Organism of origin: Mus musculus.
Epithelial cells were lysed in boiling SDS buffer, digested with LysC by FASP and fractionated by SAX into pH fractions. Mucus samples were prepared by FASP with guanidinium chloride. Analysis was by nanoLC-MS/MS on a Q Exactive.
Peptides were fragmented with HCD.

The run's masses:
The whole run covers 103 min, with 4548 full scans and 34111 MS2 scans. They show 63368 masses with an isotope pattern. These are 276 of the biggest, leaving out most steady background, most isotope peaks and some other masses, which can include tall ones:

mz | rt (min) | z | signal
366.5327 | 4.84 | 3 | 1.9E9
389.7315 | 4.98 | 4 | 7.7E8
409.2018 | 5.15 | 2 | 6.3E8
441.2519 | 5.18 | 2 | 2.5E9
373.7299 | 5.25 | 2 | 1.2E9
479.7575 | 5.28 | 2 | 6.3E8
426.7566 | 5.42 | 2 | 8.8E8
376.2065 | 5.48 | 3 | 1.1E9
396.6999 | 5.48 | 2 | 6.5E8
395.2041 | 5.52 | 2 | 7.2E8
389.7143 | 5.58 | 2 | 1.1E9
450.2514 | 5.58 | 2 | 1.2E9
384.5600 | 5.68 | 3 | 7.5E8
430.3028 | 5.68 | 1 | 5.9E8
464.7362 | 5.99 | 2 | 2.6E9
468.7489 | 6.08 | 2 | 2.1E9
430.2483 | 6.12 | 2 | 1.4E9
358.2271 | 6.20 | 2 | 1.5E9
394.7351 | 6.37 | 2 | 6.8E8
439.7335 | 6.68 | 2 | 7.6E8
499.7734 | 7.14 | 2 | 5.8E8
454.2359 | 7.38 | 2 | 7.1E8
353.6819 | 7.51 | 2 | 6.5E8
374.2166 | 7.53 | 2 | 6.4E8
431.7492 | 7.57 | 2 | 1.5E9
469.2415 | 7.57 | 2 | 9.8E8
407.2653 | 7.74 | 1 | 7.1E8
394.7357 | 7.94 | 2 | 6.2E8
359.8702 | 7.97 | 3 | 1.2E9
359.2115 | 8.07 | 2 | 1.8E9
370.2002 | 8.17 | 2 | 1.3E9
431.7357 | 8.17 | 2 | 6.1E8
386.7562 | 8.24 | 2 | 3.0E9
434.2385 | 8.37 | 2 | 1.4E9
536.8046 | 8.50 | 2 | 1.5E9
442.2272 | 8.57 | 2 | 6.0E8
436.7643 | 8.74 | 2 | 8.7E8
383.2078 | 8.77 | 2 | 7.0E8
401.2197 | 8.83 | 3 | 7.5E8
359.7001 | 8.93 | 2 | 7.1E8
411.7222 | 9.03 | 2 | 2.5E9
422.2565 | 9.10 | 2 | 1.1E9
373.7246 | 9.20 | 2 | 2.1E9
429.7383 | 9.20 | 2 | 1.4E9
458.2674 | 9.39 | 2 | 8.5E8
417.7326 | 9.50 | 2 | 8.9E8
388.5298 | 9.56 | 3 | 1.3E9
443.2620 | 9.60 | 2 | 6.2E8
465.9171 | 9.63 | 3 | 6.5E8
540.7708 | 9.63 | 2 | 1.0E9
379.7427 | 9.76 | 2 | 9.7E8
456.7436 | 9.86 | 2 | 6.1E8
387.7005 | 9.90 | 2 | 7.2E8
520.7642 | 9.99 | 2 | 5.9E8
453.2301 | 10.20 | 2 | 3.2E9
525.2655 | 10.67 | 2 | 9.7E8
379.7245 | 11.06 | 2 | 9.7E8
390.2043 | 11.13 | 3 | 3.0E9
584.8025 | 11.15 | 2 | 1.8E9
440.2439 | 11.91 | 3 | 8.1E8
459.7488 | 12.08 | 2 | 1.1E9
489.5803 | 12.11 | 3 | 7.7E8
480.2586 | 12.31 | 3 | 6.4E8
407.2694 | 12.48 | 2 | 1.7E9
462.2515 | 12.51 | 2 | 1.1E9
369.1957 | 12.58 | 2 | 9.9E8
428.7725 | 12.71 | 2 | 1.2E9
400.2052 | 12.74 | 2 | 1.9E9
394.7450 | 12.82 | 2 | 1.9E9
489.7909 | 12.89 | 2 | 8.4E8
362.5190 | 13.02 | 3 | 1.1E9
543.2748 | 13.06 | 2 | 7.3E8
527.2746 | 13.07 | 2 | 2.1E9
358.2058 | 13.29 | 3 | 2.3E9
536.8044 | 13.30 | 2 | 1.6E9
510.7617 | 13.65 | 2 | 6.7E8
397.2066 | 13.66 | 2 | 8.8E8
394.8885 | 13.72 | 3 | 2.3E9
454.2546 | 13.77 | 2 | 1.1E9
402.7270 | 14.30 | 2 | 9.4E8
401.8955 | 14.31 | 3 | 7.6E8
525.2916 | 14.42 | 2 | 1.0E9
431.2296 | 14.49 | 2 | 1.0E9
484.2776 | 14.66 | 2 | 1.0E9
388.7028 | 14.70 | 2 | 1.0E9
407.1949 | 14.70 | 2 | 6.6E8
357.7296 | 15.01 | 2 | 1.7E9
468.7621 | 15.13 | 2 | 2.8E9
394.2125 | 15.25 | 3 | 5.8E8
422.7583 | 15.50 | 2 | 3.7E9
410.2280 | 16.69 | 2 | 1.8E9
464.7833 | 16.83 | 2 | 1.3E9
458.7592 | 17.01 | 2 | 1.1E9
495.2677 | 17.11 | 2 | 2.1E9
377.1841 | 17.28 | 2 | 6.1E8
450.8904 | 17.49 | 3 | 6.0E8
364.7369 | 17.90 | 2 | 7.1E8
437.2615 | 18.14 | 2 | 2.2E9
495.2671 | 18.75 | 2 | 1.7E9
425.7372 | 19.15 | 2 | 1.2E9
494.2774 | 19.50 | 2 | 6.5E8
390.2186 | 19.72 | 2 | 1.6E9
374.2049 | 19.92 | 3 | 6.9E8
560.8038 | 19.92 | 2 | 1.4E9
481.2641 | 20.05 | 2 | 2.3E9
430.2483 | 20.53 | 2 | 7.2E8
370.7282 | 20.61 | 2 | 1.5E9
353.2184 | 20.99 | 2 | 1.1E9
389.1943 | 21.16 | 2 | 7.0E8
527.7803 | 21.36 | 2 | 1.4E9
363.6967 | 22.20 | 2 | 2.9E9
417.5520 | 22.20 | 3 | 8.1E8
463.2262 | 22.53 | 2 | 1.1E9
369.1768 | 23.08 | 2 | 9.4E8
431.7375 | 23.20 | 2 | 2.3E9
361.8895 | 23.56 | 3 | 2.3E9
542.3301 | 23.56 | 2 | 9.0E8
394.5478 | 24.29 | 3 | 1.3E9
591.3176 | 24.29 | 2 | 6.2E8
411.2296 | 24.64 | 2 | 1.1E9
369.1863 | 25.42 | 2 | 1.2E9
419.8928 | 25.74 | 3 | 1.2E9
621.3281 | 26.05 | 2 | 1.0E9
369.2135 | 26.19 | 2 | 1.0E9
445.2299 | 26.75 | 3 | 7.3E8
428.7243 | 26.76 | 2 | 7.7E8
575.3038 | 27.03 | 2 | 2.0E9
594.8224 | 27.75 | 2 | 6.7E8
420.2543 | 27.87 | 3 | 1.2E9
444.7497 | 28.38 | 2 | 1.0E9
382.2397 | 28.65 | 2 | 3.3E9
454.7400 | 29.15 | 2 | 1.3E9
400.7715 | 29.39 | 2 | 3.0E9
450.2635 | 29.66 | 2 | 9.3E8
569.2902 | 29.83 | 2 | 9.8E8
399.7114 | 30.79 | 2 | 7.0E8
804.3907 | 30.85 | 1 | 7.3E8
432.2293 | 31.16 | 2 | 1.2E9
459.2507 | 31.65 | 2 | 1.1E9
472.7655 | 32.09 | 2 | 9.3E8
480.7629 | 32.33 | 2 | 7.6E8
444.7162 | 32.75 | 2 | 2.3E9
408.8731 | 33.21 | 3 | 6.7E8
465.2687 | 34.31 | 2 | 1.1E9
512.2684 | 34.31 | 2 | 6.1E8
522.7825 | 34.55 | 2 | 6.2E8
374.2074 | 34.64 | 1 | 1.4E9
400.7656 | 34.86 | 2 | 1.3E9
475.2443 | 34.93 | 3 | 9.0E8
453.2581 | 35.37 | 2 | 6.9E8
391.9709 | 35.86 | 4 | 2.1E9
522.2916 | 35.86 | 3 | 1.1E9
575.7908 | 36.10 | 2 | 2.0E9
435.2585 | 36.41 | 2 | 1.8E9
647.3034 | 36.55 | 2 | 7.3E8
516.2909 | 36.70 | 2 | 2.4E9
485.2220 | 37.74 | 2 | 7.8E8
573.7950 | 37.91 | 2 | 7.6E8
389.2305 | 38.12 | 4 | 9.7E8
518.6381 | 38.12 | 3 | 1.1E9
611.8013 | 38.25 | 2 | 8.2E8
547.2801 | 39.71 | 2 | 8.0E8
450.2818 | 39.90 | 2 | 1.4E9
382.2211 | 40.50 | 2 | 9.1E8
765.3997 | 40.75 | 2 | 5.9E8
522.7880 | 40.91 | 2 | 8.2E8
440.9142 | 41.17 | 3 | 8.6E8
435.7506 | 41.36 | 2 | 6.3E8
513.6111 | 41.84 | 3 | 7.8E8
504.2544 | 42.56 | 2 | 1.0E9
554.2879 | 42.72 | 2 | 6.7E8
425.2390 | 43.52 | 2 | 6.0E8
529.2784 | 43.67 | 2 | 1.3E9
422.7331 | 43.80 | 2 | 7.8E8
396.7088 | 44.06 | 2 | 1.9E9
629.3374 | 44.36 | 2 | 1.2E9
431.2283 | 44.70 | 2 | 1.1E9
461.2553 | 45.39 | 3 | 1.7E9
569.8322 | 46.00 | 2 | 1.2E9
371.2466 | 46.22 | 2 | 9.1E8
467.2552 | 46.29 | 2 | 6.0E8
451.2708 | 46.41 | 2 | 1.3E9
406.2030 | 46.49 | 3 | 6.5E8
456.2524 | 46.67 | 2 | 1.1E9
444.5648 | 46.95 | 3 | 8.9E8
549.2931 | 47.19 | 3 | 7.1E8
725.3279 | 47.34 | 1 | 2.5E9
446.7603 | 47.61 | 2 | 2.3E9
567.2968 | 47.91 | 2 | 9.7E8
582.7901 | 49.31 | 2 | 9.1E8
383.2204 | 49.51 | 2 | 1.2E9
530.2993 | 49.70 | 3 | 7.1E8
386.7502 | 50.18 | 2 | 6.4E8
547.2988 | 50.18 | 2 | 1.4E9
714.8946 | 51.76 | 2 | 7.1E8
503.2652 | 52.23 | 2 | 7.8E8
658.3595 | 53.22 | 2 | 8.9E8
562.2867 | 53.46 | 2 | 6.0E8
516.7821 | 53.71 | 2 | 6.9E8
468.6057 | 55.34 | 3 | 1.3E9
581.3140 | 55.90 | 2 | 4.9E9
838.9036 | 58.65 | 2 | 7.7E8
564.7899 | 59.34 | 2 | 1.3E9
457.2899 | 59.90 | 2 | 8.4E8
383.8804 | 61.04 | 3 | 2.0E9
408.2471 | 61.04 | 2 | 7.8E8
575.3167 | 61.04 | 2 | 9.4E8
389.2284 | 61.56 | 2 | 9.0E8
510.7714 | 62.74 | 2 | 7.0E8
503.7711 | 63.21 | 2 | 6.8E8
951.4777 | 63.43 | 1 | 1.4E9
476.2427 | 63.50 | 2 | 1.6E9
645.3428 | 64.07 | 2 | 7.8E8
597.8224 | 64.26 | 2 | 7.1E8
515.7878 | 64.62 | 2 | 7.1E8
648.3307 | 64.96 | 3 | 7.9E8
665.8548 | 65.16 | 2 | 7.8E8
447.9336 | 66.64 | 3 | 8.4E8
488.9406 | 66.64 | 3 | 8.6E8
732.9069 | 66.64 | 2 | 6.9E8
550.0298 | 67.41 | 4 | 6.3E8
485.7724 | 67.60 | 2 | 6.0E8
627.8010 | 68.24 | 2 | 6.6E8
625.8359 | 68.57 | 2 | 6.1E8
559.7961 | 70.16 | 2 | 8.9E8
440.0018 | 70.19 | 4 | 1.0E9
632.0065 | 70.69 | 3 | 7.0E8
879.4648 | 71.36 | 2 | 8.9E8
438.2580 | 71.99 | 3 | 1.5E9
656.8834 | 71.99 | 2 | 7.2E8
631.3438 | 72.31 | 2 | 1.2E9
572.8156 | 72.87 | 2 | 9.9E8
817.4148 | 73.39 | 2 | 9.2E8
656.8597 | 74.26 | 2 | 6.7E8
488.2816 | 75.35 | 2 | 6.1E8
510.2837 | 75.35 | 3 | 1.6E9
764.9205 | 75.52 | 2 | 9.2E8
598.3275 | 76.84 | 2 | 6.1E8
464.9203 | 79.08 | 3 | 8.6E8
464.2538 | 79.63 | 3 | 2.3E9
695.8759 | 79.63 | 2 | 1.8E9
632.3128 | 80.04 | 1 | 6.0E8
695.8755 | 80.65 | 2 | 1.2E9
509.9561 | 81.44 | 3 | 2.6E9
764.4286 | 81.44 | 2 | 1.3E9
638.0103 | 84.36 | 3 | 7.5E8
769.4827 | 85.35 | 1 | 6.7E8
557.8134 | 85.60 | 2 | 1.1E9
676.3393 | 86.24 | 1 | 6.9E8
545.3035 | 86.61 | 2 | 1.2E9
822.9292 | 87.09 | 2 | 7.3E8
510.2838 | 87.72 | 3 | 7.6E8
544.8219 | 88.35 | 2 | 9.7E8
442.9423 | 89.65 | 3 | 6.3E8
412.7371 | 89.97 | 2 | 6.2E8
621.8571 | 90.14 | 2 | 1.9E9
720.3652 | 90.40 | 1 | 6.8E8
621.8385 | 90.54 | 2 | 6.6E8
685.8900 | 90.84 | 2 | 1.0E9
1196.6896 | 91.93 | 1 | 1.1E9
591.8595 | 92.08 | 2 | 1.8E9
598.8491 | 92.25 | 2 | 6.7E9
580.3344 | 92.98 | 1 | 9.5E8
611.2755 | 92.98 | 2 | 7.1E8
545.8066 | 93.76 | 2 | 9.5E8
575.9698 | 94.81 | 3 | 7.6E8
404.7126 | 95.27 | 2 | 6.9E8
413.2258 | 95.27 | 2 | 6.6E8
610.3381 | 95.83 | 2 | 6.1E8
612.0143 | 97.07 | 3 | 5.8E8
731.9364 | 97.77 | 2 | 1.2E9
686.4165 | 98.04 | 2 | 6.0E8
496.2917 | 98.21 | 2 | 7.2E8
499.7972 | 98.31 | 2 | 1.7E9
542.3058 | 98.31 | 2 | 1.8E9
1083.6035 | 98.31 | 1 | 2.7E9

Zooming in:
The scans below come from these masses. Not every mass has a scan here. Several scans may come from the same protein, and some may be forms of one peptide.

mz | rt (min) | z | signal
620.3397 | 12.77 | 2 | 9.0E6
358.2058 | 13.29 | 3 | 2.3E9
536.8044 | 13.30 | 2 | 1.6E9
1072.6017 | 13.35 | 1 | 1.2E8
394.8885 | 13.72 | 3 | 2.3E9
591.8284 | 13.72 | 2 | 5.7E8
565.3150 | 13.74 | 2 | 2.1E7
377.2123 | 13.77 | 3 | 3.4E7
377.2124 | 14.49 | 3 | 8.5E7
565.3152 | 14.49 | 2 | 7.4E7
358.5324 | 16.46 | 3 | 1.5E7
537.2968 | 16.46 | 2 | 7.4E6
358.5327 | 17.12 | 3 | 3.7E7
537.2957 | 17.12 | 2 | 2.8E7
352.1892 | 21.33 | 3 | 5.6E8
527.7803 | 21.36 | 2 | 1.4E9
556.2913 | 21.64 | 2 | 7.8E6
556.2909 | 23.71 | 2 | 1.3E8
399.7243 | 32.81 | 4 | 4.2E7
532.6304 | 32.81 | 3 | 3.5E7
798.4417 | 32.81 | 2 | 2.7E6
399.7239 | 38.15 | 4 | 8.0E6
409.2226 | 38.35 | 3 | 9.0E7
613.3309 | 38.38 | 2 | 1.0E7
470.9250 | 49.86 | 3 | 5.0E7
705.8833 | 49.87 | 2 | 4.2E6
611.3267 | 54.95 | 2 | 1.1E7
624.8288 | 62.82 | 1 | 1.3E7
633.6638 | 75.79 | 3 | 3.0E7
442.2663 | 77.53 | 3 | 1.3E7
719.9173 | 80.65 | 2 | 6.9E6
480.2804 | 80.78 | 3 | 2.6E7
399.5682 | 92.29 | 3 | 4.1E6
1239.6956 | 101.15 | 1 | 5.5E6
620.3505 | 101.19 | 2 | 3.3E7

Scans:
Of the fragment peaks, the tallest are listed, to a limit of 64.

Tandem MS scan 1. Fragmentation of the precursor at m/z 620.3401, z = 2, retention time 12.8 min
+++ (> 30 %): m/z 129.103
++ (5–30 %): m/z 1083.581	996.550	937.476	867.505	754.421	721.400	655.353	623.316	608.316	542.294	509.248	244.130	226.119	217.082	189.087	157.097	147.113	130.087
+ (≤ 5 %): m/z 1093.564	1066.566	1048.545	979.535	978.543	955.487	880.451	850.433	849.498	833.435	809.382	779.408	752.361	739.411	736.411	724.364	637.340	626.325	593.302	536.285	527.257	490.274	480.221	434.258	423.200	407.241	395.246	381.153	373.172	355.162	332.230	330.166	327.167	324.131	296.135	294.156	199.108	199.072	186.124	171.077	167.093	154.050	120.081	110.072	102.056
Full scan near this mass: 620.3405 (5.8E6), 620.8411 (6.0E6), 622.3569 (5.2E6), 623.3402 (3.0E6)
Sequences that fit:
1) GVSEIVH[Carbamidomethyl]EGKK: 75%
2) GVSEIVHEGK[Carbamidomethyl]K: 10%
Peak identities (best match): 129.103 -> a2; 157.097 -> b2; 1083.581 -> y9; 754.421 -> y6; 217.082 -> int. SE; 147.113 -> y1; 130.087 -> y1-17; 867.505 -> y7; 189.087 -> int. SE-28; 509.248 -> int. H[Carbamidomethyl]EGK; 655.353 -> y5; 542.294 -> y9^2; 226.119 -> b3-18; 244.130 -> b3; 996.550 -> y8; 355.162 -> b4-18; 294.156 -> int. VH[Carbamidomethyl]; 736.411 -> y6-18; 1093.564 -> b10; 536.285 -> int. EIVH[Carbamidomethyl]; 199.072 -> int. SE-18; 330.166 -> int. SEI; 407.241 -> int. IVH[Carbamidomethyl]; 779.408 -> b7; 434.258 -> y7^2; 637.340 -> y5-18; 373.172 -> b4; 480.221 -> int. VH[Carbamidomethyl]EG; 332.230 -> y3; 296.135 -> int. H[Carbamidomethyl]E-28; 423.200 -> int. VH[Carbamidomethyl]E; 186.124 -> int. GK; 849.498 -> y7-18; 324.131 -> int. H[Carbamidomethyl]E; 978.543 -> y8-18; 102.056 -> imm(E); 381.153 -> int. H[Carbamidomethyl]EG; 110.072 -> imm(H)

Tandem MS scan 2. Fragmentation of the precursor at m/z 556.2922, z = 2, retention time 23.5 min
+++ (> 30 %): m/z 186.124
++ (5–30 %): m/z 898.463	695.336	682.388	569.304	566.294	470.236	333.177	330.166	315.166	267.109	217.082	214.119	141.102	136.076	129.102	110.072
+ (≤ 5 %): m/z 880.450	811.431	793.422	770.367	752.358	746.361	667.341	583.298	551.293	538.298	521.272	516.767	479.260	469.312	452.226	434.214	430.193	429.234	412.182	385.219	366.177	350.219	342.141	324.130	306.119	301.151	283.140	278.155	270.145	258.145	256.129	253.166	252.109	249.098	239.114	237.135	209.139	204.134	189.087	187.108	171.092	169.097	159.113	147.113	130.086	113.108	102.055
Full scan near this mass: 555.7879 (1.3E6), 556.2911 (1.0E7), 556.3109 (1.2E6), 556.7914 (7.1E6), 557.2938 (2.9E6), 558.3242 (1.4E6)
Sequences that fit:
1) [Carbamidomethyl]-GVSEIVHEGK: 70%
Peak identities: 186.124 -> a2; 898.463 -> y8; 110.072 -> imm(H); 470.236 -> y4; 267.109 -> int. HE; 214.119 -> b2; 129.102 -> y1-18; 569.304 -> y5; 315.166 -> y3-18; 330.166 -> int. SEI; 217.082 -> int. SE; 333.177 -> y3; 682.388 -> y6; 237.135 -> int. VH; 366.177 -> int. VHE; 204.134 -> y2; 147.113 -> y1; 452.226 -> y4-18; 130.086 -> y1-17; 249.098 -> int. HE-18; 239.114 -> int. HE-28; 811.431 -> y7; 189.087 -> int. SE-28; 301.151 -> b3; 479.260 -> int. EIVH; 283.140 -> b3-18; 412.182 -> b4-18; 880.450 -> y8-18; 350.219 -> int. IVH; 430.193 -> b4; 429.234 -> int. VSEI; 306.119 -> int. HEG-18; 187.108 -> y2-17; 102.055 -> imm(E); 793.422 -> y7-18; 324.130 -> int. HEG; 551.293 -> y5-18; 209.139 -> int. VH-28

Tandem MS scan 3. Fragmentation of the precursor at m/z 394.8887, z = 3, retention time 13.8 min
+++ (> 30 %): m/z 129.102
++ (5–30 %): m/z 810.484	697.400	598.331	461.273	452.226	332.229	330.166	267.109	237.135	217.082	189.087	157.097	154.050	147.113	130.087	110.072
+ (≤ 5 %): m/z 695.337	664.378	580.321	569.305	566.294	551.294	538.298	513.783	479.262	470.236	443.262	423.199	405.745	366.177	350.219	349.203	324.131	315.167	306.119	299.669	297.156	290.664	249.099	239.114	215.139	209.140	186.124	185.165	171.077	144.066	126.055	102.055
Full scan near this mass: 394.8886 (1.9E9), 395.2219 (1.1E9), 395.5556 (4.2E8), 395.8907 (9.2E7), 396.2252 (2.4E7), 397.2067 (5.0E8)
Sequences that fit:
1) GVSEIVHEGKK: 99%
Peak identities: 129.102 -> a2; 217.082 -> int. SE; 189.087 -> int. SE-28; 598.331 -> y5; 697.400 -> y6; 157.097 -> b2; 110.072 -> imm(H); 267.109 -> int. HE; 147.113 -> y1; 810.484 -> y7; 461.273 -> y4; 330.166 -> int. SEI; 130.087 -> y1-17; 452.226 -> int. HEGK; 332.229 -> y3; 237.135 -> int. VH; 366.177 -> int. VHE; 299.669 -> y5^2; 443.262 -> y4-18; 350.219 -> int. IVH; 186.124 -> int. GK; 405.745 -> y7^2; 580.321 -> y5-18; 290.664 -> y5-18^2; 349.203 -> y6^2; 479.262 -> int. EIVH; 239.114 -> int. HE-28; 249.099 -> int. HE-18; 315.167 -> int. EGK; 513.783 -> y9^2; 324.131 -> int. HEG; 306.119 -> int. HEG-18; 297.156 -> int. EGK-18; 423.199 -> int. VHEG; 102.055 -> imm(E); 209.140 -> int. VH-28

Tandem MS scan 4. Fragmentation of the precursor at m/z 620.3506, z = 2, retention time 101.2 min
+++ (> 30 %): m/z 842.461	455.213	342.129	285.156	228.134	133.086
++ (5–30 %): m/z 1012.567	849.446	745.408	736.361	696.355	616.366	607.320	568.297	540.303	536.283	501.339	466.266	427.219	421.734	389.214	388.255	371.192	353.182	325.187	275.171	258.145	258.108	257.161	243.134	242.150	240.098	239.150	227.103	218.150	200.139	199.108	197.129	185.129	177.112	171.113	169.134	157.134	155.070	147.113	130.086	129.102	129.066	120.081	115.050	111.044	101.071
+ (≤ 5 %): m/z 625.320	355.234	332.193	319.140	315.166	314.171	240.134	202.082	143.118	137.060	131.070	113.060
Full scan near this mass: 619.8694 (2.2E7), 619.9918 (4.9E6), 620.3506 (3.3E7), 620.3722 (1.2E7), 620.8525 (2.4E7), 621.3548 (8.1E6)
Sequences that fit:
1) [Carbamyl]-AIGLPEDLIQK: 85%
Peak identities: 285.156 -> b3; 228.134 -> b2; 455.213 -> int. LPED; 342.129 -> int. PED; 842.461 -> y7; 568.297 -> int. PEDLI; 200.139 -> a2; 258.145 -> y2-17; 129.102 -> y1-18; 147.113 -> y1; 421.734 -> y7^2; 388.255 -> y3; 275.171 -> y2; 115.050 -> b1; 501.339 -> y4; 257.161 -> a3; 616.366 -> y5; 101.071 -> imm(Q); 130.086 -> y1-17; 1012.567 -> y9; 696.355 -> int. PEDLIQ; 745.408 -> y6; 355.234 -> int. LIQ

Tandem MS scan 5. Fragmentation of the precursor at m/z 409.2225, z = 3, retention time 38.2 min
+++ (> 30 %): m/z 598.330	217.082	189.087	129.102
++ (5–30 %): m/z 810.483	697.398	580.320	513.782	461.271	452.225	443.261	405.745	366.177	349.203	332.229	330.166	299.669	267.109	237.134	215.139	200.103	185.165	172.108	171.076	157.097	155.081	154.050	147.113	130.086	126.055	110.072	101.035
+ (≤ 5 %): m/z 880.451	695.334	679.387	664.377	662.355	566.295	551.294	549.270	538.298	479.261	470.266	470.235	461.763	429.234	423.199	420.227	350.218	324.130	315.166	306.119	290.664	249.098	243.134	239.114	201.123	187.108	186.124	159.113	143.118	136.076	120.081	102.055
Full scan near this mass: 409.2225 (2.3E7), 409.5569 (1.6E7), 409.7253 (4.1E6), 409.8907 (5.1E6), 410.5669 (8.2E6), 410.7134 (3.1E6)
Against scan 3, the neutral mass is about 43.00 Da heavier. Recurring here: that scan's y4, y5, y5^2, y6, y6^2, y7, y7^2 and y9^2. Moved by the same mass: scan 3's b2 to 200.103.
Sequences that fit:
1) [Carbamyl]-GVSEIVHEGKK: 85%
Peak identities: 129.102 -> y1-18; 598.330 -> y5; 697.398 -> y6; 147.113 -> y1; 110.072 -> imm(H); 810.483 -> y7; 513.782 -> y9^2; 130.086 -> y1-17; 330.166 -> int. SEI; 461.271 -> y4; 452.225 -> int. HEGK; 332.229 -> y3; 101.035 -> b1; 200.103 -> b2; 172.108 -> a2; 405.745 -> y7^2; 299.669 -> y5^2; 366.177 -> int. VHE; 443.261 -> y4-18; 580.320 -> y5-18; 349.203 -> y6^2; 290.664 -> y5-18^2; 350.218 -> int. IVH; 102.055 -> imm(E); 479.261 -> int. EIVH; 470.266 -> y8^2; 315.166 -> int. EGK; 679.387 -> y6-18; 306.119 -> int. HEG-18; 324.130 -> int. HEG; 423.199 -> int. VHEG; 429.234 -> int. VSEI

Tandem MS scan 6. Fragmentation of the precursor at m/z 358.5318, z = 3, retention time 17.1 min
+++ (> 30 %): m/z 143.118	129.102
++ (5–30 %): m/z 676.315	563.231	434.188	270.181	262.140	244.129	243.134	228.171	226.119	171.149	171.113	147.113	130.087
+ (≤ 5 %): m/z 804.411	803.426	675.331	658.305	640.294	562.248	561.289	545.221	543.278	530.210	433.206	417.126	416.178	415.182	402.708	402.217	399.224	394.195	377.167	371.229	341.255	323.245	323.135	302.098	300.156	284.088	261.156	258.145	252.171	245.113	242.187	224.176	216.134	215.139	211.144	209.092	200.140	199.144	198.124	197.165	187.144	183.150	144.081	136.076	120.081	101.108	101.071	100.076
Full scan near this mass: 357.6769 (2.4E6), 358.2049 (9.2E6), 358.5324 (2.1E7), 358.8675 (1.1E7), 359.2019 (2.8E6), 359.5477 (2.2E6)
Sequences that fit:
1) AVVKLEGDN[Deamidated]K: 99%
Peak identities: 129.102 -> y1-18; 143.118 -> a2; 262.140 -> y2; 147.113 -> y1; 676.315 -> y6; 434.188 -> y4; 130.087 -> y1-17; 171.113 -> b2; 563.231 -> y5; 171.149 -> int. VV-28; 244.129 -> y2-18; 243.134 -> int. LE; 228.171 -> int. VK; 270.181 -> b3; 402.708 -> y7^2; 215.139 -> int. LE-28; 545.221 -> y5-18; 804.411 -> y7; 245.113 -> y2-17; 658.305 -> y6-18; 341.255 -> int. VKL; 377.167 -> y3; 416.178 -> y4-18; 101.108 -> imm(K); 415.182 -> int. LEGD; 284.088 -> int. EGD-18; 394.195 -> y7-17^2; 371.229 -> int. KLE; 242.187 -> a3; 417.126 -> int. EGDN[Deamidated]; 199.144 -> int. VV; 302.098 -> int. EGD; 300.156 -> int. LEG; 252.171 -> b3-18

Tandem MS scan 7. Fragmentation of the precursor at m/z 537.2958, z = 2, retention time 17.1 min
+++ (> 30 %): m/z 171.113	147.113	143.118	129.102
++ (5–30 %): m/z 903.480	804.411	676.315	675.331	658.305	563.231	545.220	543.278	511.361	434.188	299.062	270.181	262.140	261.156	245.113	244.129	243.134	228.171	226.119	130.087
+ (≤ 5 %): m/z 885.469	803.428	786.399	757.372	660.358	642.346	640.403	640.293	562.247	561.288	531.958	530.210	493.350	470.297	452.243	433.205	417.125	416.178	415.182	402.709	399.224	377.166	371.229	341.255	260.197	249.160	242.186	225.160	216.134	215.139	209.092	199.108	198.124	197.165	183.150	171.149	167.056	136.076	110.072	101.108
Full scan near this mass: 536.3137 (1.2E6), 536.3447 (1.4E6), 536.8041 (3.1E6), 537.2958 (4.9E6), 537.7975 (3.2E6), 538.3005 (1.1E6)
Same neutral mass as scan 6, in a different charge state and at about the same time. Recurring here: scan 6's y1, y2, y3, y4, y5, y6, y7 and y7^2.
Sequences that fit:
1) AVVKLEGDN[Deamidated]K: 99%
Peak identities: 129.102 -> y1-18; 143.118 -> a2; 171.113 -> b2; 147.113 -> y1; 262.140 -> y2; 676.315 -> y6; 228.171 -> int. VK; 130.087 -> y1-17; 434.188 -> y4; 804.411 -> y7; 903.480 -> y8; 244.129 -> y2-18; 563.231 -> y5; 270.181 -> b3; 658.305 -> y6-18; 245.113 -> y2-17; 243.134 -> int. LE; 511.361 -> b5; 545.220 -> y5-18; 402.709 -> y7^2; 493.350 -> b5-18; 415.182 -> int. LEGD; 452.243 -> y8^2; 786.399 -> y7-18; 416.178 -> y4-18; 640.403 -> b6; 371.229 -> int. KLE; 215.139 -> int. LE-28; 341.255 -> int. VKL; 101.108 -> imm(K); 377.166 -> y3; 417.125 -> int. EGDN[Deamidated]; 242.186 -> a3; 885.469 -> y8-18; 470.297 -> int. VKLE

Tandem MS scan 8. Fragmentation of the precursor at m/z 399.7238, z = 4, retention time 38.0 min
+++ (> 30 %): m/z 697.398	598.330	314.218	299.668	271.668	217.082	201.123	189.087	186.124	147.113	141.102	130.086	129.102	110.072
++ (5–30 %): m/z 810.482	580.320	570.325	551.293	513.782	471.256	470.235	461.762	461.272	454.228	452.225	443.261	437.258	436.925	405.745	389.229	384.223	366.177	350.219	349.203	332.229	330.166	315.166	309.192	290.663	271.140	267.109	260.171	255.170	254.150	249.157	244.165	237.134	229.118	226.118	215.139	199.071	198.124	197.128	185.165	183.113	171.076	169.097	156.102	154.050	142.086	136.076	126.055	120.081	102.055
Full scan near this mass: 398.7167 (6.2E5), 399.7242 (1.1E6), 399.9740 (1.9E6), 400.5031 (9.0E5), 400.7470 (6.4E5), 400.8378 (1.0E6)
Compared with scan 3, the neutral mass is about 413.22 Da heavier. The peaks in common include scan 3's y4, y5, y5^2, y6, y6^2, y7, y7^2 and y9^2. Moved by the same mass: scan 3's b2 to 570.325 (b5 here).
Sequences that fit:
1) [Carbamidomethyl]-DIKGVSEIVHEGKK: 50%
2) DIK[Carbamidomethyl]GVSEIVHEGKK: 20%
Peak identities (best match): 129.102 -> y1-18; 110.072 -> imm(H); 598.330 -> y5; 314.218 -> y3-18; 147.113 -> y1; 130.086 -> y1-17; 299.668 -> y5^2; 697.398 -> y6; 461.272 -> y4; 471.256 -> b4; 332.229 -> y3; 452.225 -> int. HEGK; 443.261 -> y4-18; 102.055 -> imm(E); 405.745 -> y7^2; 454.228 -> b4-17; 810.482 -> y7; 513.782 -> y9^2; 290.663 -> y5-18^2; 349.203 -> y6^2; 330.166 -> int. SEI; 580.320 -> y5-18; 350.219 -> int. IVH; 366.177 -> int. VHE; 315.166 -> int. EGK; 570.325 -> b5

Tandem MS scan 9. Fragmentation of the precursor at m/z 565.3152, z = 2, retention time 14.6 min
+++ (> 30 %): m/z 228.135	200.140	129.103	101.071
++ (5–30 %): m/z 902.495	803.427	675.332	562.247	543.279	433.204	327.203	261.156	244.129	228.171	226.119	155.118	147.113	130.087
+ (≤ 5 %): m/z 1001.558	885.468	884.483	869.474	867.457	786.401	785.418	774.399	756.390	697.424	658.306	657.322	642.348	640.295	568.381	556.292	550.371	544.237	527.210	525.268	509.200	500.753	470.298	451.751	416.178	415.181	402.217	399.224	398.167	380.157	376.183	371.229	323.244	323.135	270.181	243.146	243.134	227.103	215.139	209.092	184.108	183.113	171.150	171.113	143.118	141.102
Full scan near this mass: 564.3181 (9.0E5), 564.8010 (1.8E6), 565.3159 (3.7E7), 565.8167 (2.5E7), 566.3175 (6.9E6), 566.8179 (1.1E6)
Sequences that fit:
1) [Carbamidomethyl]-AVVKLEGDNK: 85%
Peak identities: 200.140 -> a2; 129.103 -> y1-18; 228.135 -> b2; 101.071 -> a1; 261.156 -> y2; 675.332 -> y6; 902.495 -> y8; 803.427 -> y7; 433.204 -> y4; 228.171 -> int. VK; 147.113 -> y1; 562.247 -> y5; 244.129 -> y2-17; 130.087 -> y1-17; 327.203 -> b3; 568.381 -> b5; 658.306 -> y6-17; 885.468 -> y8-17; 786.401 -> y7-17; 544.237 -> y5-18; 243.134 -> int. LE; 415.181 -> int. LEGD; 785.418 -> y7-18; 402.217 -> y7^2; 243.146 -> y2-18; 215.139 -> int. LE-28; 371.229 -> int. KLE; 550.371 -> b5-18; 657.322 -> y6-18; 1001.558 -> y9; 451.751 -> y8^2; 470.298 -> int. VKLE; 416.178 -> y4-17; 376.183 -> y3; 884.483 -> y8-18; 869.474 -> b8; 697.424 -> b6

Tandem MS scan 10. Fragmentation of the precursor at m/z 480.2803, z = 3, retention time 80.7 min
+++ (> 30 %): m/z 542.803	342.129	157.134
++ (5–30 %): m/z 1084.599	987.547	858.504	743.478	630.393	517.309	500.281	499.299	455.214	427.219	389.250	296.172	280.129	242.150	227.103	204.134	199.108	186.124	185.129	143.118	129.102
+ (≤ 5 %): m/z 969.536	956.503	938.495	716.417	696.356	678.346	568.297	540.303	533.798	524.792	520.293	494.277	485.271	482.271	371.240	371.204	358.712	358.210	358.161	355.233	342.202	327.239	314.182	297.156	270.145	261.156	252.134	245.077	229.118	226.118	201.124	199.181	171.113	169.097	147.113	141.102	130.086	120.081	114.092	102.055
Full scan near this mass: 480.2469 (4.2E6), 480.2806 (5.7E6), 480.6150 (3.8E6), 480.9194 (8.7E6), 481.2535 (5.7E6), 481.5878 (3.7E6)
Sequences that fit:
1) AIGLPEDLIQK[Carbamidomethyl]GK: 75%
Peak identities: 157.134 -> a2; 542.803 -> y9^2; 342.129 -> int. PED; 143.118 -> int. IG-28; 858.504 -> y7; 199.108 -> int. PE-28; 185.129 -> b2; 227.103 -> int. PE; 389.250 -> y3; 242.150 -> b3; 630.393 -> y5; 517.309 -> y4; 987.547 -> y8; 455.214 -> int. LPED; 500.281 -> y4-17; 743.478 -> y6; 1084.599 -> y9; 499.299 -> y4-18; 204.134 -> y2; 129.102 -> y1-18; 186.124 -> y2-18; 171.113 -> int. IG; 147.113 -> y1; 568.297 -> int. PEDLI; 327.239 -> a4; 371.240 -> y3-18; 969.536 -> y8-18; 130.086 -> y1-17; 314.182 -> int. QK[Carbamidomethyl]; 533.798 -> y9-18^2; 229.118 -> int. DL; 201.124 -> int. DL-28; 342.202 -> int. DLI; 358.161 -> int. EDL; 696.356 -> b7; 371.204 -> int. QK[Carbamidomethyl]G; 245.077 -> int. ED; 355.233 -> b4; 494.277 -> y8^2; 102.055 -> imm(E); 485.271 -> y8-18^2; 678.346 -> b7-18

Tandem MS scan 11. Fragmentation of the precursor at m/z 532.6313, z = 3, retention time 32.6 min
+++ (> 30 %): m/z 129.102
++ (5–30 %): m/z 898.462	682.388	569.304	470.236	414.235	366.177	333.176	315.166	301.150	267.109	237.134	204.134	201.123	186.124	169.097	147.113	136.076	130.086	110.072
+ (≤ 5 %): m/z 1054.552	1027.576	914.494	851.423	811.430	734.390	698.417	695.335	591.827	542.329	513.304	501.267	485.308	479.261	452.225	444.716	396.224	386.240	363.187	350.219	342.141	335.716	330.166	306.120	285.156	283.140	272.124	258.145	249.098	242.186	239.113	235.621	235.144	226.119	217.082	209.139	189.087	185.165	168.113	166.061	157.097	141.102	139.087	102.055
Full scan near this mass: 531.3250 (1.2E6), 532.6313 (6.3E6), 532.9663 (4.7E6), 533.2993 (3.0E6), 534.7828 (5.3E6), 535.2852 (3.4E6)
Sequences that fit:
1) GKDIKGVSEIVHEGK: 99%
Peak identities: 129.102 -> y1-18; 110.072 -> imm(H); 470.236 -> y4; 186.124 -> b2; 569.304 -> y5; 267.109 -> int. HE; 315.166 -> y3-18; 301.150 -> b3; 204.134 -> y2; 333.176 -> y3; 147.113 -> y1; 898.462 -> y8; 414.235 -> b4; 237.134 -> int. VH; 130.086 -> y1-17; 366.177 -> int. VHE; 682.388 -> y6; 169.097 -> b2-17; 1054.552 -> y10; 914.494 -> b9; 217.082 -> int. SE; 591.827 -> y11^2; 452.225 -> y4-18; 283.140 -> b3-18; 386.240 -> a4; 249.098 -> int. HE-18; 235.621 -> y4^2; 239.113 -> int. HE-28; 102.055 -> imm(E); 485.308 -> int. KDIK; 157.097 -> int. GV; 350.219 -> int. IVH; 189.087 -> int. SE-28; 330.166 -> int. SEI; 479.261 -> int. EIVH; 285.156 -> y5^2; 811.430 -> y7; 542.329 -> b5; 1027.576 -> b10; 168.113 -> b2-18; 396.224 -> b4-18; 698.417 -> b7; 209.139 -> int. VH-28; 242.186 -> int. IK

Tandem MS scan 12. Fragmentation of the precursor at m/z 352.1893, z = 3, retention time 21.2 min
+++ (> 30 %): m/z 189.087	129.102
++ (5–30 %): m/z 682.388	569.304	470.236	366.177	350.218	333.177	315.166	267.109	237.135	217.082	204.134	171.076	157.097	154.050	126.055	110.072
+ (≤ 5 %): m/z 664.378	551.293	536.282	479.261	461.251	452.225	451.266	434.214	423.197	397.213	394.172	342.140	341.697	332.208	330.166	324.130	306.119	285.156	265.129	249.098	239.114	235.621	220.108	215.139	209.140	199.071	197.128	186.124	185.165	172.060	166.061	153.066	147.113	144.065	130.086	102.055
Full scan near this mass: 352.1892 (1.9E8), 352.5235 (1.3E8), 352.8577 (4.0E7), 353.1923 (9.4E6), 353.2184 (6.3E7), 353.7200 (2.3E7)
Relative to scan 3, the neutral mass is about 128.10 Da lighter. The peaks in common include scan 3's b2 and y1. Moved by the same mass, divided by the ion's charge: scan 3's y3 to 204.134 (y2 here), y4 to 333.177 (y3 here), y5 to 470.236 (y4 here), y5^2 to 235.621 (y4^2 here), y6 to 569.304 (y5 here).
Sequences that fit:
1) GVSEIVHEGK: 99%
Peak identities: 129.102 -> a2; 189.087 -> int. SE-28; 217.082 -> int. SE; 470.236 -> y4; 267.109 -> int. HE; 110.072 -> imm(H); 569.304 -> y5; 315.166 -> y3-18; 682.388 -> y6; 333.177 -> y3; 157.097 -> b2; 237.135 -> int. VH; 350.218 -> int. IVH; 366.177 -> int. VHE; 204.134 -> y2; 249.098 -> int. HE-18; 479.261 -> int. EIVH; 452.225 -> y4-18; 239.114 -> int. HE-28; 330.166 -> int. SEI; 130.086 -> y1-17; 147.113 -> y1; 102.055 -> imm(E); 235.621 -> y4^2; 306.119 -> int. HEG-18; 397.213 -> y7-18^2; 324.130 -> int. HEG; 285.156 -> y5^2; 551.293 -> y5-18; 209.140 -> int. VH-28; 199.071 -> int. SE-18; 341.697 -> y6^2; 186.124 -> y2-18; 423.197 -> int. VHEG; 664.378 -> y6-18

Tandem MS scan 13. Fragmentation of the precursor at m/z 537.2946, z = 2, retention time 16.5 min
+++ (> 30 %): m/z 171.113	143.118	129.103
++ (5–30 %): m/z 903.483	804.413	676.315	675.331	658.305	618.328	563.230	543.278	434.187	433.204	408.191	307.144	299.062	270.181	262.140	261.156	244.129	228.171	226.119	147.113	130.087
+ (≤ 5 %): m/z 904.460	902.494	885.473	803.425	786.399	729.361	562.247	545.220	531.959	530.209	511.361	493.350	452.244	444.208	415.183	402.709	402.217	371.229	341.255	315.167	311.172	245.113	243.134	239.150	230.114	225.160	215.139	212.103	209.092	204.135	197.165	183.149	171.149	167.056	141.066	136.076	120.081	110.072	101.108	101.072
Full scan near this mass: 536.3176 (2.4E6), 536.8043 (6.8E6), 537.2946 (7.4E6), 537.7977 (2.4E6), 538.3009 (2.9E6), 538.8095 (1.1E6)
Same neutral mass as scan 6, in a different charge state. Recurring here: scan 6's b3, y1, y2, y4, y5, y6, y7 and y7^2.
Sequences that fit:
1) AVVKLEGDN[Deamidated]K: 98%
Peak identities: 129.103 -> y1-18; 143.118 -> a2; 171.113 -> b2; 147.113 -> y1; 262.140 -> y2; 676.315 -> y6; 130.087 -> y1-17; 228.171 -> int. VK; 804.413 -> y7; 434.187 -> y4; 903.483 -> y8; 563.230 -> y5; 270.181 -> b3; 244.129 -> y2-18; 658.305 -> y6-18; 511.361 -> b5; 243.134 -> int. LE; 371.229 -> int. KLE; 545.220 -> y5-18; 215.139 -> int. LE-28; 493.350 -> b5-18; 415.183 -> int. LEGD; 402.709 -> y7^2; 786.399 -> y7-18; 452.244 -> y8^2; 245.113 -> y2-17; 101.108 -> imm(K); 341.255 -> int. VKL; 885.473 -> y8-18

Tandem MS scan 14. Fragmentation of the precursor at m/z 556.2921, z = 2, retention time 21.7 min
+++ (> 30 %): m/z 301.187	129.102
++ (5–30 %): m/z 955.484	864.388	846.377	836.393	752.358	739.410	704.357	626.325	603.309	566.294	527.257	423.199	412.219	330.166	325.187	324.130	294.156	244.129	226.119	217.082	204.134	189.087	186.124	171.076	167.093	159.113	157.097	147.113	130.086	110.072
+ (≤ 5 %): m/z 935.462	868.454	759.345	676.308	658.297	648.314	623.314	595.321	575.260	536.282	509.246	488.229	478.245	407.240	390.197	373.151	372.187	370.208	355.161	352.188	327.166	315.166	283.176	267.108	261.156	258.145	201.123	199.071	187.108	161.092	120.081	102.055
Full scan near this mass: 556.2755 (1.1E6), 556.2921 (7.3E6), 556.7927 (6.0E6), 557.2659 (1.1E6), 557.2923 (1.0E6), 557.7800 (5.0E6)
Relative to scan 12, the neutral mass is about 57.02 Da heavier. Shared peaks include that scan's b2, y1 and y2. Shifted by that mass, divided by the ion's charge: that scan's y3 to 390.197, y4 to 527.257, y5 to 626.325, y6 to 739.410, y6^2 to 370.208.
Sequences that fit:
1) GVSEIVHE[Carbamidomethyl]GK: 60%
2) GVSEIVH[Carbamidomethyl]EGK: 15%
Peak identities (best match): 129.102 -> a2; 527.257 -> y4; 157.097 -> b2; 204.134 -> y2; 217.082 -> int. SE; 147.113 -> y1; 626.325 -> y5; 955.484 -> y8; 189.087 -> int. SE-28; 739.410 -> y6; 130.086 -> y1-17; 324.130 -> int. HE[Carbamidomethyl]; 226.119 -> b3-18; 110.072 -> imm(H); 244.129 -> b3; 330.166 -> int. SEI; 186.124 -> y2-18; 423.199 -> int. VHE[Carbamidomethyl]; 355.161 -> b4-18; 478.245 -> y8^2; 372.187 -> y3-18; 102.055 -> imm(E); 536.282 -> int. IVHE[Carbamidomethyl]; 199.071 -> int. SE-18; 390.197 -> y3; 187.108 -> y2-17; 868.454 -> y7; 509.246 -> y4-18; 370.208 -> y6^2

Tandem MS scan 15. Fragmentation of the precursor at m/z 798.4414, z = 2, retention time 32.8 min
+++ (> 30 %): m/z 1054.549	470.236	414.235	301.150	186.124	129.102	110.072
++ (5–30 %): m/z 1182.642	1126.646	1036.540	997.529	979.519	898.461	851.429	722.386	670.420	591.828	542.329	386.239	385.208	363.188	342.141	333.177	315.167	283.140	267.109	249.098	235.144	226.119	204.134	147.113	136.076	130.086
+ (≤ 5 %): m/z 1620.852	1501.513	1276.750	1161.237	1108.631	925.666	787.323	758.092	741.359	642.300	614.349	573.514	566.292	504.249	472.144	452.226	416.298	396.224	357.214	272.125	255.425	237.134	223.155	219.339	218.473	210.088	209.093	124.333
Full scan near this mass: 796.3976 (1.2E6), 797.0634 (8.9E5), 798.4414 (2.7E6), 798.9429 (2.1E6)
Same neutral mass as scan 11, at another charge and at about the same time. The peaks in common include scan 11's b5, y1, y2, y3, y4, y8, y10 and y11^2.
Sequences that fit:
1) GKDIKGVSEIVHEGK: 99%
Peak identities: 129.102 -> y1-18; 110.072 -> imm(H); 301.150 -> b3; 1054.549 -> y10; 470.236 -> y4; 414.235 -> b4; 186.124 -> b2; 898.461 -> y8; 267.109 -> int. HE; 204.134 -> y2; 283.140 -> b3-18; 386.239 -> a4; 147.113 -> y1; 130.086 -> y1-17; 333.177 -> y3; 249.098 -> int. HE-18; 315.167 -> y3-18; 1126.646 -> b11; 1182.642 -> y11; 979.519 -> y9-18; 1036.540 -> y10-18; 542.329 -> b5; 591.828 -> y11^2; 997.529 -> y9; 452.226 -> y4-18; 237.134 -> int. VH; 1108.631 -> b11-18; 396.224 -> b4-18; 357.214 -> int. KDI

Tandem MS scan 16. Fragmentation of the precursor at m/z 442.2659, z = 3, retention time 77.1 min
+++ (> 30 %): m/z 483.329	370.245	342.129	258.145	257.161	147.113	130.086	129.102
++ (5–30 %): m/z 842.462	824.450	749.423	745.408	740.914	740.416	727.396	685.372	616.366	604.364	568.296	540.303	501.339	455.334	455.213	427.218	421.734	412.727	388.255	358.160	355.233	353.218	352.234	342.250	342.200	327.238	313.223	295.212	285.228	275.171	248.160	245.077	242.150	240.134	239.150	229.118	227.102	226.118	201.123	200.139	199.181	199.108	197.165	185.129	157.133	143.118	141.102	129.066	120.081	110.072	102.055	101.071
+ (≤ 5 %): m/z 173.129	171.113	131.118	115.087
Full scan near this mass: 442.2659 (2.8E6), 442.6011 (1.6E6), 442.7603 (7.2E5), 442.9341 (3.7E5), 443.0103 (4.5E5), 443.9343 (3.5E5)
Compared with scan 4, this peptide measures about 85.09 Da heavier. The peaks in common include scan 4's y1, y2, y3, y4, y5, y6, y7 and y7^2. Shifted by that mass: scan 4's b1 to 200.139 (b2 here), b2 to 313.223 (b3 here), b3 to 370.245 (b4 here).
Sequences that fit:
1) KAIGLPEDLIQK: 99%
Peak identities: 129.102 -> y1-18; 483.329 -> b5; 370.245 -> b4; 258.145 -> y2-17; 342.129 -> int. PED; 130.086 -> y1-17; 147.113 -> y1; 257.161 -> y2-18; 199.108 -> int. PE-28; 242.150 -> int. IQ; 455.213 -> int. LPED; 275.171 -> y2; 616.366 -> y5; 455.334 -> a5; 227.102 -> int. PE; 421.734 -> y7^2; 745.408 -> y6; 388.255 -> y3; 229.118 -> int. DL; 201.123 -> int. DL-28; 295.212 -> b3-18; 501.339 -> y4; 313.223 -> b3; 101.071 -> imm(Q); 245.077 -> int. ED; 353.218 -> b4-17; 358.160 -> int. EDL; 200.139 -> b2; 143.118 -> int. IG-28; 727.396 -> y6-18; 842.462 -> y7; 102.055 -> imm(E); 352.234 -> b4-18; 568.296 -> int. PEDLI; 342.200 -> int. DLI; 185.129 -> int. AI; 355.233 -> int. LIQ; 342.250 -> a4; 285.228 -> a3; 824.450 -> b8; 412.727 -> b8^2; 157.133 -> int. AI-28; 171.113 -> int. IG

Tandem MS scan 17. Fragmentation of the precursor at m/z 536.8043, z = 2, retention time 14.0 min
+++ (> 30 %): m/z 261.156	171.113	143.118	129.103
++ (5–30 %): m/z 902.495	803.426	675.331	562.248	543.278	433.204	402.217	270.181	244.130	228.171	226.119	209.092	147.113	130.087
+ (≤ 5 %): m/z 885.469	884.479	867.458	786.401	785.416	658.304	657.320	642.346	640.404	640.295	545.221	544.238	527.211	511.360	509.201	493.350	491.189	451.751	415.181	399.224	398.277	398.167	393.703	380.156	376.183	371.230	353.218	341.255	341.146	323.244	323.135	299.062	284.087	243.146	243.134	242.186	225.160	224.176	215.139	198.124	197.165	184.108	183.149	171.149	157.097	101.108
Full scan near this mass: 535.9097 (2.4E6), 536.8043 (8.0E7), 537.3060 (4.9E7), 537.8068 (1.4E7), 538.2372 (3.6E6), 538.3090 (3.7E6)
Against scan 9, the neutral mass is about 57.02 Da lighter. Shared peaks include that scan's y3, y4, y5, y6, y7, y7^2, y8 and y8^2. Moved by the same mass: scan 9's b2 to 171.113, b3 to 270.181, b5 to 511.360, b6 to 640.404.
Sequences that fit:
1) AVVKLEGDNK: 99%
Peak identities: 129.103 -> y1-18; 143.118 -> a2; 171.113 -> b2; 261.156 -> y2; 675.331 -> y6; 228.171 -> int. VK; 803.426 -> y7; 433.204 -> y4; 562.248 -> y5; 902.495 -> y8; 147.113 -> y1; 244.130 -> y2-17; 130.087 -> y1-17; 270.181 -> b3; 402.217 -> y7^2; 658.304 -> y6-17; 511.360 -> b5; 243.134 -> int. LE; 493.350 -> b5-18; 544.238 -> y5-18; 657.320 -> y6-18; 451.751 -> y8^2; 415.181 -> int. LEGD; 786.401 -> y7-17; 376.183 -> y3; 393.703 -> y7-17^2; 885.469 -> y8-17; 215.139 -> int. LE-28; 640.404 -> b6; 341.255 -> int. VKL; 785.416 -> y7-18; 243.146 -> y2-18; 371.230 -> int. KLE; 398.277 -> b4; 101.108 -> imm(K); 884.479 -> y8-18; 242.186 -> a3; 353.218 -> int. KLE-18; 545.221 -> y5-17

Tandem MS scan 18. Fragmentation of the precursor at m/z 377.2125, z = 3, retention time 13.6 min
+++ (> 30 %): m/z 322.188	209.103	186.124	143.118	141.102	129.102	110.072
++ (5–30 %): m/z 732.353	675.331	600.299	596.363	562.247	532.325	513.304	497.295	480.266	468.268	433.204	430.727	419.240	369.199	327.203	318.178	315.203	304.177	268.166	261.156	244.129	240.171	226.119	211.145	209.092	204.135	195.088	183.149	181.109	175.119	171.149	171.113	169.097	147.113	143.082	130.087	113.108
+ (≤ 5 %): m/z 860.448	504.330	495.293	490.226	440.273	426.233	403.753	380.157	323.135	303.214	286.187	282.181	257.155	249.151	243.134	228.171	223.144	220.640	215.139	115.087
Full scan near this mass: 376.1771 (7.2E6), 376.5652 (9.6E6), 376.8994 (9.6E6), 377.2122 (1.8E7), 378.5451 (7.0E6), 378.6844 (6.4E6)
The same neutral mass as scan 9, at another charge. A modification may sit on another residue here, which would move the fragments between the two sites. Shared peaks include that scan's y1, y2, y4, y5 and y6.
Sequences that fit:
1) AVVK[Carbamidomethyl]LEGDNK: 70%
Peak identities: 143.118 -> a2; 129.102 -> y1-18; 261.156 -> y2; 675.331 -> y6; 147.113 -> y1; 171.113 -> b2; 130.087 -> y1-17; 433.204 -> y4; 244.129 -> y2-17; 430.727 -> y7^2; 562.247 -> y5; 480.266 -> y8^2; 860.448 -> y7; 426.233 -> b8-18^2

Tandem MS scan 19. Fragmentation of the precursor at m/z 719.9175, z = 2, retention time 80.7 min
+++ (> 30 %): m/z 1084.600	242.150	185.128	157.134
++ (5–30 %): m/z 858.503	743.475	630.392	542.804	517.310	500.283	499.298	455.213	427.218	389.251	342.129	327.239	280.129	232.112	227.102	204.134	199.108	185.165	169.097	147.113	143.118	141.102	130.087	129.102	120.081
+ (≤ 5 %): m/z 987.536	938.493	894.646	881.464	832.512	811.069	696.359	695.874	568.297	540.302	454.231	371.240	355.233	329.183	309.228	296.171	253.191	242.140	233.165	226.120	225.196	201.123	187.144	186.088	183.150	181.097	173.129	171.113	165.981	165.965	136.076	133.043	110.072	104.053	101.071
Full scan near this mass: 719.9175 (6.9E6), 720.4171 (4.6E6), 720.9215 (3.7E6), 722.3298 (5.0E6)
Sequences that fit:
1) AIGLPEDLIQK[Carbamidomethyl]GK: 90%
Peak identities: 242.150 -> b3; 157.134 -> a2; 185.128 -> b2; 1084.600 -> y9; 129.102 -> y1-18; 342.129 -> int. PED; 455.213 -> int. LPED; 542.804 -> y9^2; 327.239 -> a4; 517.310 -> y4; 389.251 -> y3; 858.503 -> y7; 143.118 -> int. IG-28; 147.113 -> y1; 227.102 -> int. PE; 199.108 -> int. PE-28; 500.283 -> y4-17; 130.087 -> y1-17; 630.392 -> y5; 499.298 -> y4-18; 204.134 -> y2; 743.475 -> y6; 101.071 -> imm(Q); 355.233 -> b4; 371.240 -> y3-18; 568.297 -> int. PEDLI; 171.113 -> int. IG; 696.359 -> b7

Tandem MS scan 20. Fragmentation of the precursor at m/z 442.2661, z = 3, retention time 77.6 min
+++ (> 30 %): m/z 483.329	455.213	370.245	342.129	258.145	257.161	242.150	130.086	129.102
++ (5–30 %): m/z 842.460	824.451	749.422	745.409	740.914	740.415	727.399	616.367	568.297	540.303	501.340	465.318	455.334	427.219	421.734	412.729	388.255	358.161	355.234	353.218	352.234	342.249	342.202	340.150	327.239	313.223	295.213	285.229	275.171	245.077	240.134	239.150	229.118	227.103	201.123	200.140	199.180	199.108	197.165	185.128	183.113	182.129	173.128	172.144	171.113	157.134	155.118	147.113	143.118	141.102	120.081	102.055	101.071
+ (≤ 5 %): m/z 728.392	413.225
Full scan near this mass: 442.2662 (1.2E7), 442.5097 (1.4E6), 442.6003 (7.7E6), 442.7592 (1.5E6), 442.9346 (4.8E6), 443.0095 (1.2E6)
Same precursor as scan 16. Recurring here: scan 16's y1, y2, y3, y4, y5, y6, y7 and y7^2.
Sequences that fit:
1) KAIGLPEDLIQK: 99%
Peak identities: 483.329 -> b5; 129.102 -> y1-18; 370.245 -> b4; 258.145 -> y2-17; 342.129 -> int. PED; 257.161 -> y2-18; 455.213 -> int. LPED; 242.150 -> int. IQ; 130.086 -> y1-17; 275.171 -> y2; 147.113 -> y1; 455.334 -> a5; 227.103 -> int. PE; 616.367 -> y5; 199.108 -> int. PE-28; 745.409 -> y6; 421.734 -> y7^2; 388.255 -> y3; 295.213 -> b3-18; 313.223 -> b3; 229.118 -> int. DL; 358.161 -> int. EDL; 201.123 -> int. DL-28; 501.340 -> y4; 101.071 -> imm(Q); 342.249 -> a4; 245.077 -> int. ED; 727.399 -> y6-18; 353.218 -> b4-17; 842.460 -> y7; 342.202 -> int. DLI; 355.234 -> int. LIQ; 352.234 -> b4-18; 200.140 -> b2; 143.118 -> int. IG-28; 412.729 -> b8^2; 824.451 -> b8; 102.055 -> imm(E); 568.297 -> int. PEDLI; 465.318 -> b5-18; 285.229 -> a3; 171.113 -> int. IG; 185.128 -> int. AI; 172.144 -> a2; 183.113 -> b2-17; 157.134 -> int. AI-28; 340.150 -> int. EDL-18; 182.129 -> b2-18; 413.225 -> y7-17^2

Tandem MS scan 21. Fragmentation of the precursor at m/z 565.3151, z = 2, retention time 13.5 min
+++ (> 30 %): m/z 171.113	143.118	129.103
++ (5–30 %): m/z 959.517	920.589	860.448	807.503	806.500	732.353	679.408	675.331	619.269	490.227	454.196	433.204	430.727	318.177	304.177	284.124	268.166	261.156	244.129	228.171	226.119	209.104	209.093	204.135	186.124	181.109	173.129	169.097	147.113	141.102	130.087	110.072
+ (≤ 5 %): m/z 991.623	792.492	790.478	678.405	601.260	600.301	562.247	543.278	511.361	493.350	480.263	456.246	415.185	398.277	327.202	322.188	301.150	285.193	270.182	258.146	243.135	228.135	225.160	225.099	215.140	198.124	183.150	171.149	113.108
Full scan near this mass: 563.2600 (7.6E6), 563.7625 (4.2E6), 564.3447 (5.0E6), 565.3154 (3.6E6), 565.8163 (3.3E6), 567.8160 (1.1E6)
Compared with scan 17, the neutral mass is about 57.02 Da heavier. Shared peaks include scan 17's b2, b3, b4, b5, y1 and y2. Moved by the same mass: that scan's y3 to 433.204, y4 to 490.227, y5 to 619.269, y6 to 732.353, y7 to 860.448.
Sequences that fit:
1) AVVKLEGD[Carbamidomethyl]NK: 65%
2) AVVKLE[Carbamidomethyl]GDNK: 10%
Peak identities (best match): 129.103 -> y1-18; 143.118 -> a2; 171.113 -> b2; 261.156 -> y2; 130.087 -> y1-17; 147.113 -> y1; 860.448 -> y7; 732.353 -> y6; 244.129 -> y2-17; 490.227 -> y4; 619.269 -> y5; 433.204 -> y3; 679.408 -> b7-18; 959.517 -> y8; 430.727 -> y7^2; 270.182 -> b3; 511.361 -> b5; 493.350 -> b5-18; 398.277 -> b4; 480.263 -> y8^2; 601.260 -> y5-18

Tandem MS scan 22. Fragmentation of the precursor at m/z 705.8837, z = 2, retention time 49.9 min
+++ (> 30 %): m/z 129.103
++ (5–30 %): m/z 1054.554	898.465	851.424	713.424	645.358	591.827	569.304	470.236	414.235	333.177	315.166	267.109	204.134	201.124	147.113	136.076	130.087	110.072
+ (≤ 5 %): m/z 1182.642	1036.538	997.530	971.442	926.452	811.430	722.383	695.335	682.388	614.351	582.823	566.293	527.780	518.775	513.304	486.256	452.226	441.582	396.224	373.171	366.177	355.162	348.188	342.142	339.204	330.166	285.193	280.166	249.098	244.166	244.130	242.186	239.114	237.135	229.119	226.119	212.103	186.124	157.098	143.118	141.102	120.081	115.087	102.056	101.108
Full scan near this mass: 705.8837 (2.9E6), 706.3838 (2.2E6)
Against scan 15, this peptide measures about 185.12 Da lighter. Recurring here: that scan's y2, y3, y4, y8, y9, y10, y11 and y11^2. Moved by the same mass: scan 15's b4 to 229.119 (b2 here).
Sequences that fit:
1) DIKGVSEIVHEGK: 99%
Peak identities: 129.103 -> y1-18; 201.124 -> a2; 470.236 -> y4; 1054.554 -> y10; 110.072 -> imm(H); 898.465 -> y8; 267.109 -> int. HE; 315.166 -> y3-18; 204.134 -> y2; 147.113 -> y1; 333.177 -> y3; 591.827 -> y11^2; 569.304 -> y5; 414.235 -> b4; 130.087 -> y1-17; 997.530 -> y9; 330.166 -> int. SEI; 682.388 -> y6; 582.823 -> y11-18^2; 242.186 -> int. IK; 1182.642 -> y11; 229.119 -> b2; 186.124 -> y2-18; 373.171 -> int. GVSE; 527.780 -> y10^2; 366.177 -> int. VHE; 237.135 -> int. VH; 226.119 -> int. GVS-18; 452.226 -> y4-18; 396.224 -> b4-18; 102.056 -> imm(E); 285.193 -> int. KGV; 244.130 -> int. GVS; 239.114 -> int. HE-28; 513.304 -> b5; 518.775 -> y10-18^2; 811.430 -> y7; 1036.538 -> y10-18; 157.098 -> int. GV; 339.204 -> b3-18; 249.098 -> int. HE-18; 101.108 -> imm(K)

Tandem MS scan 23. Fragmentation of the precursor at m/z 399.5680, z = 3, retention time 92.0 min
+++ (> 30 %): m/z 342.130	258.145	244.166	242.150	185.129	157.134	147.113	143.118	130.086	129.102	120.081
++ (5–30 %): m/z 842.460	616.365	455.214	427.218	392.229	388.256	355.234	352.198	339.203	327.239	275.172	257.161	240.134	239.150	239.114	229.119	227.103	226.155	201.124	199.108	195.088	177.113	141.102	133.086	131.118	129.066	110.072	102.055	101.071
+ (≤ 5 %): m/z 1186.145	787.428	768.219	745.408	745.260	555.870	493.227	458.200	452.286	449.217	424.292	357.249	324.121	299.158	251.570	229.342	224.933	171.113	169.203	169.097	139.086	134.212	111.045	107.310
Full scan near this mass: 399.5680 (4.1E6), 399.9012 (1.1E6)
Compared with scan 4, this peptide measures about 43.00 Da lighter. The peaks in common include scan 4's y1, y2, y3, y5, y6 and y7. Shifted by that mass: that scan's b2 to 185.129, b3 to 242.150.
Sequences that fit:
1) AIGLPEDLIQK: 99%
Peak identities: 157.134 -> a2; 242.150 -> b3; 129.102 -> y1-18; 342.130 -> int. PED; 258.145 -> y2-17; 143.118 -> int. IG-28; 147.113 -> y1; 185.129 -> b2; 130.086 -> y1-17; 102.055 -> imm(E); 388.256 -> y3; 455.214 -> int. LPED; 327.239 -> a4; 355.234 -> b4; 201.124 -> int. DL-28; 227.103 -> int. PE; 257.161 -> y2-18; 199.108 -> int. PE-28; 275.172 -> y2; 229.119 -> int. DL; 616.365 -> y5; 101.071 -> imm(Q); 842.460 -> y7; 745.408 -> y6; 171.113 -> int. IG; 424.292 -> a5; 324.121 -> int. PED-18; 452.286 -> b5

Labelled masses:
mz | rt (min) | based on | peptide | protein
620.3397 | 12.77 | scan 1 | GVSEIVH[Carbamidomethyl]EGKK (site uncertain) | Fabp1
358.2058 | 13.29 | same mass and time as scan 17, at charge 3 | AVVKLEGDNK | Fabp1
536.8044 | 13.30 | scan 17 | AVVKLEGDNK | Fabp1
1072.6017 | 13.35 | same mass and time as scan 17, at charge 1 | AVVKLEGDNK | Fabp1
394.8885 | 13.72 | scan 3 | GVSEIVHEGKK | Fabp1
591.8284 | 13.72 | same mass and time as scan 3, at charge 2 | GVSEIVHEGKK | Fabp1
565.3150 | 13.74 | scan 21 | AVVKLEGD[Carbamidomethyl]NK (uncertain) | Fabp1, if the peptide is right
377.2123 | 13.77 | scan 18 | AVVK[Carbamidomethyl]LEGDNK (uncertain) | Fabp1, if the peptide is right
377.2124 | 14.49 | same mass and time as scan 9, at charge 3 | [Carbamidomethyl]-AVVKLEGDNK | Fabp1
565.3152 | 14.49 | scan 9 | [Carbamidomethyl]-AVVKLEGDNK | Fabp1
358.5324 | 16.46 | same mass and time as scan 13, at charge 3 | AVVKLEGDN[Deamidated]K | Fabp1
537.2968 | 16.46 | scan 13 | AVVKLEGDN[Deamidated]K | Fabp1
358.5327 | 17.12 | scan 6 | AVVKLEGDN[Deamidated]K | Fabp1
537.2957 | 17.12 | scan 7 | AVVKLEGDN[Deamidated]K | Fabp1
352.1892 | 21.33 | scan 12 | GVSEIVHEGK | Fabp1
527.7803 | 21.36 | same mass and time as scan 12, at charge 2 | GVSEIVHEGK | Fabp1
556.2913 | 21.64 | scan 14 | GVSEIVHE[Carbamidomethyl]GK (uncertain) | Fabp1, if the peptide is right
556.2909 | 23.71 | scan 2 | [Carbamidomethyl]-GVSEIVHEGK (uncertain) | Fabp1, if the peptide is right
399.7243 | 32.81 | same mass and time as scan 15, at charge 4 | GKDIKGVSEIVHEGK | Fabp1
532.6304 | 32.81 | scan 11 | GKDIKGVSEIVHEGK | Fabp1
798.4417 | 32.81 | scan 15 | GKDIKGVSEIVHEGK | Fabp1
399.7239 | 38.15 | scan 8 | [Carbamidomethyl]-DIKGVSEIVHEGKK (uncertain) | Fabp1, if the peptide is right
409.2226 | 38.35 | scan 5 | [Carbamyl]-GVSEIVHEGKK | Fabp1
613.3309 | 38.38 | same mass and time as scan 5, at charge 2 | [Carbamyl]-GVSEIVHEGKK | Fabp1
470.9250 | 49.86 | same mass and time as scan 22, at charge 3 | DIKGVSEIVHEGK | Fabp1
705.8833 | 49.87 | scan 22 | DIKGVSEIVHEGK | Fabp1
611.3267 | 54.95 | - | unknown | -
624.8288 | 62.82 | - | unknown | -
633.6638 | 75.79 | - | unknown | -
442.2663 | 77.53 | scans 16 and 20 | KAIGLPEDLIQK | Fabp1
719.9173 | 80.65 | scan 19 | AIGLPEDLIQK[Carbamidomethyl]GK | Fabp1
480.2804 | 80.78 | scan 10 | AIGLPEDLIQK[Carbamidomethyl]GK (uncertain) | Fabp1, if the peptide is right
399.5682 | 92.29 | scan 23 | AIGLPEDLIQK | Fabp1
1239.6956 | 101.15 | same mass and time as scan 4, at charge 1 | [Carbamyl]-AIGLPEDLIQK | Fabp1
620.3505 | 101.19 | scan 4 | [Carbamyl]-AIGLPEDLIQK | Fabp1

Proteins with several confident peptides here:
- Scans 1, 3, 4, 5, 6, 7, 9, 11, 12, 13, 15, 16, 17, 19, 20, 22 and 23: 8 peptides of Fatty acid-binding protein, liver (Fabp1, P12710). These scans cover residues 20-47 and 81-90 of its 127 residues. Scans 2, 8, 10, 14, 18 and 21 may belong here too.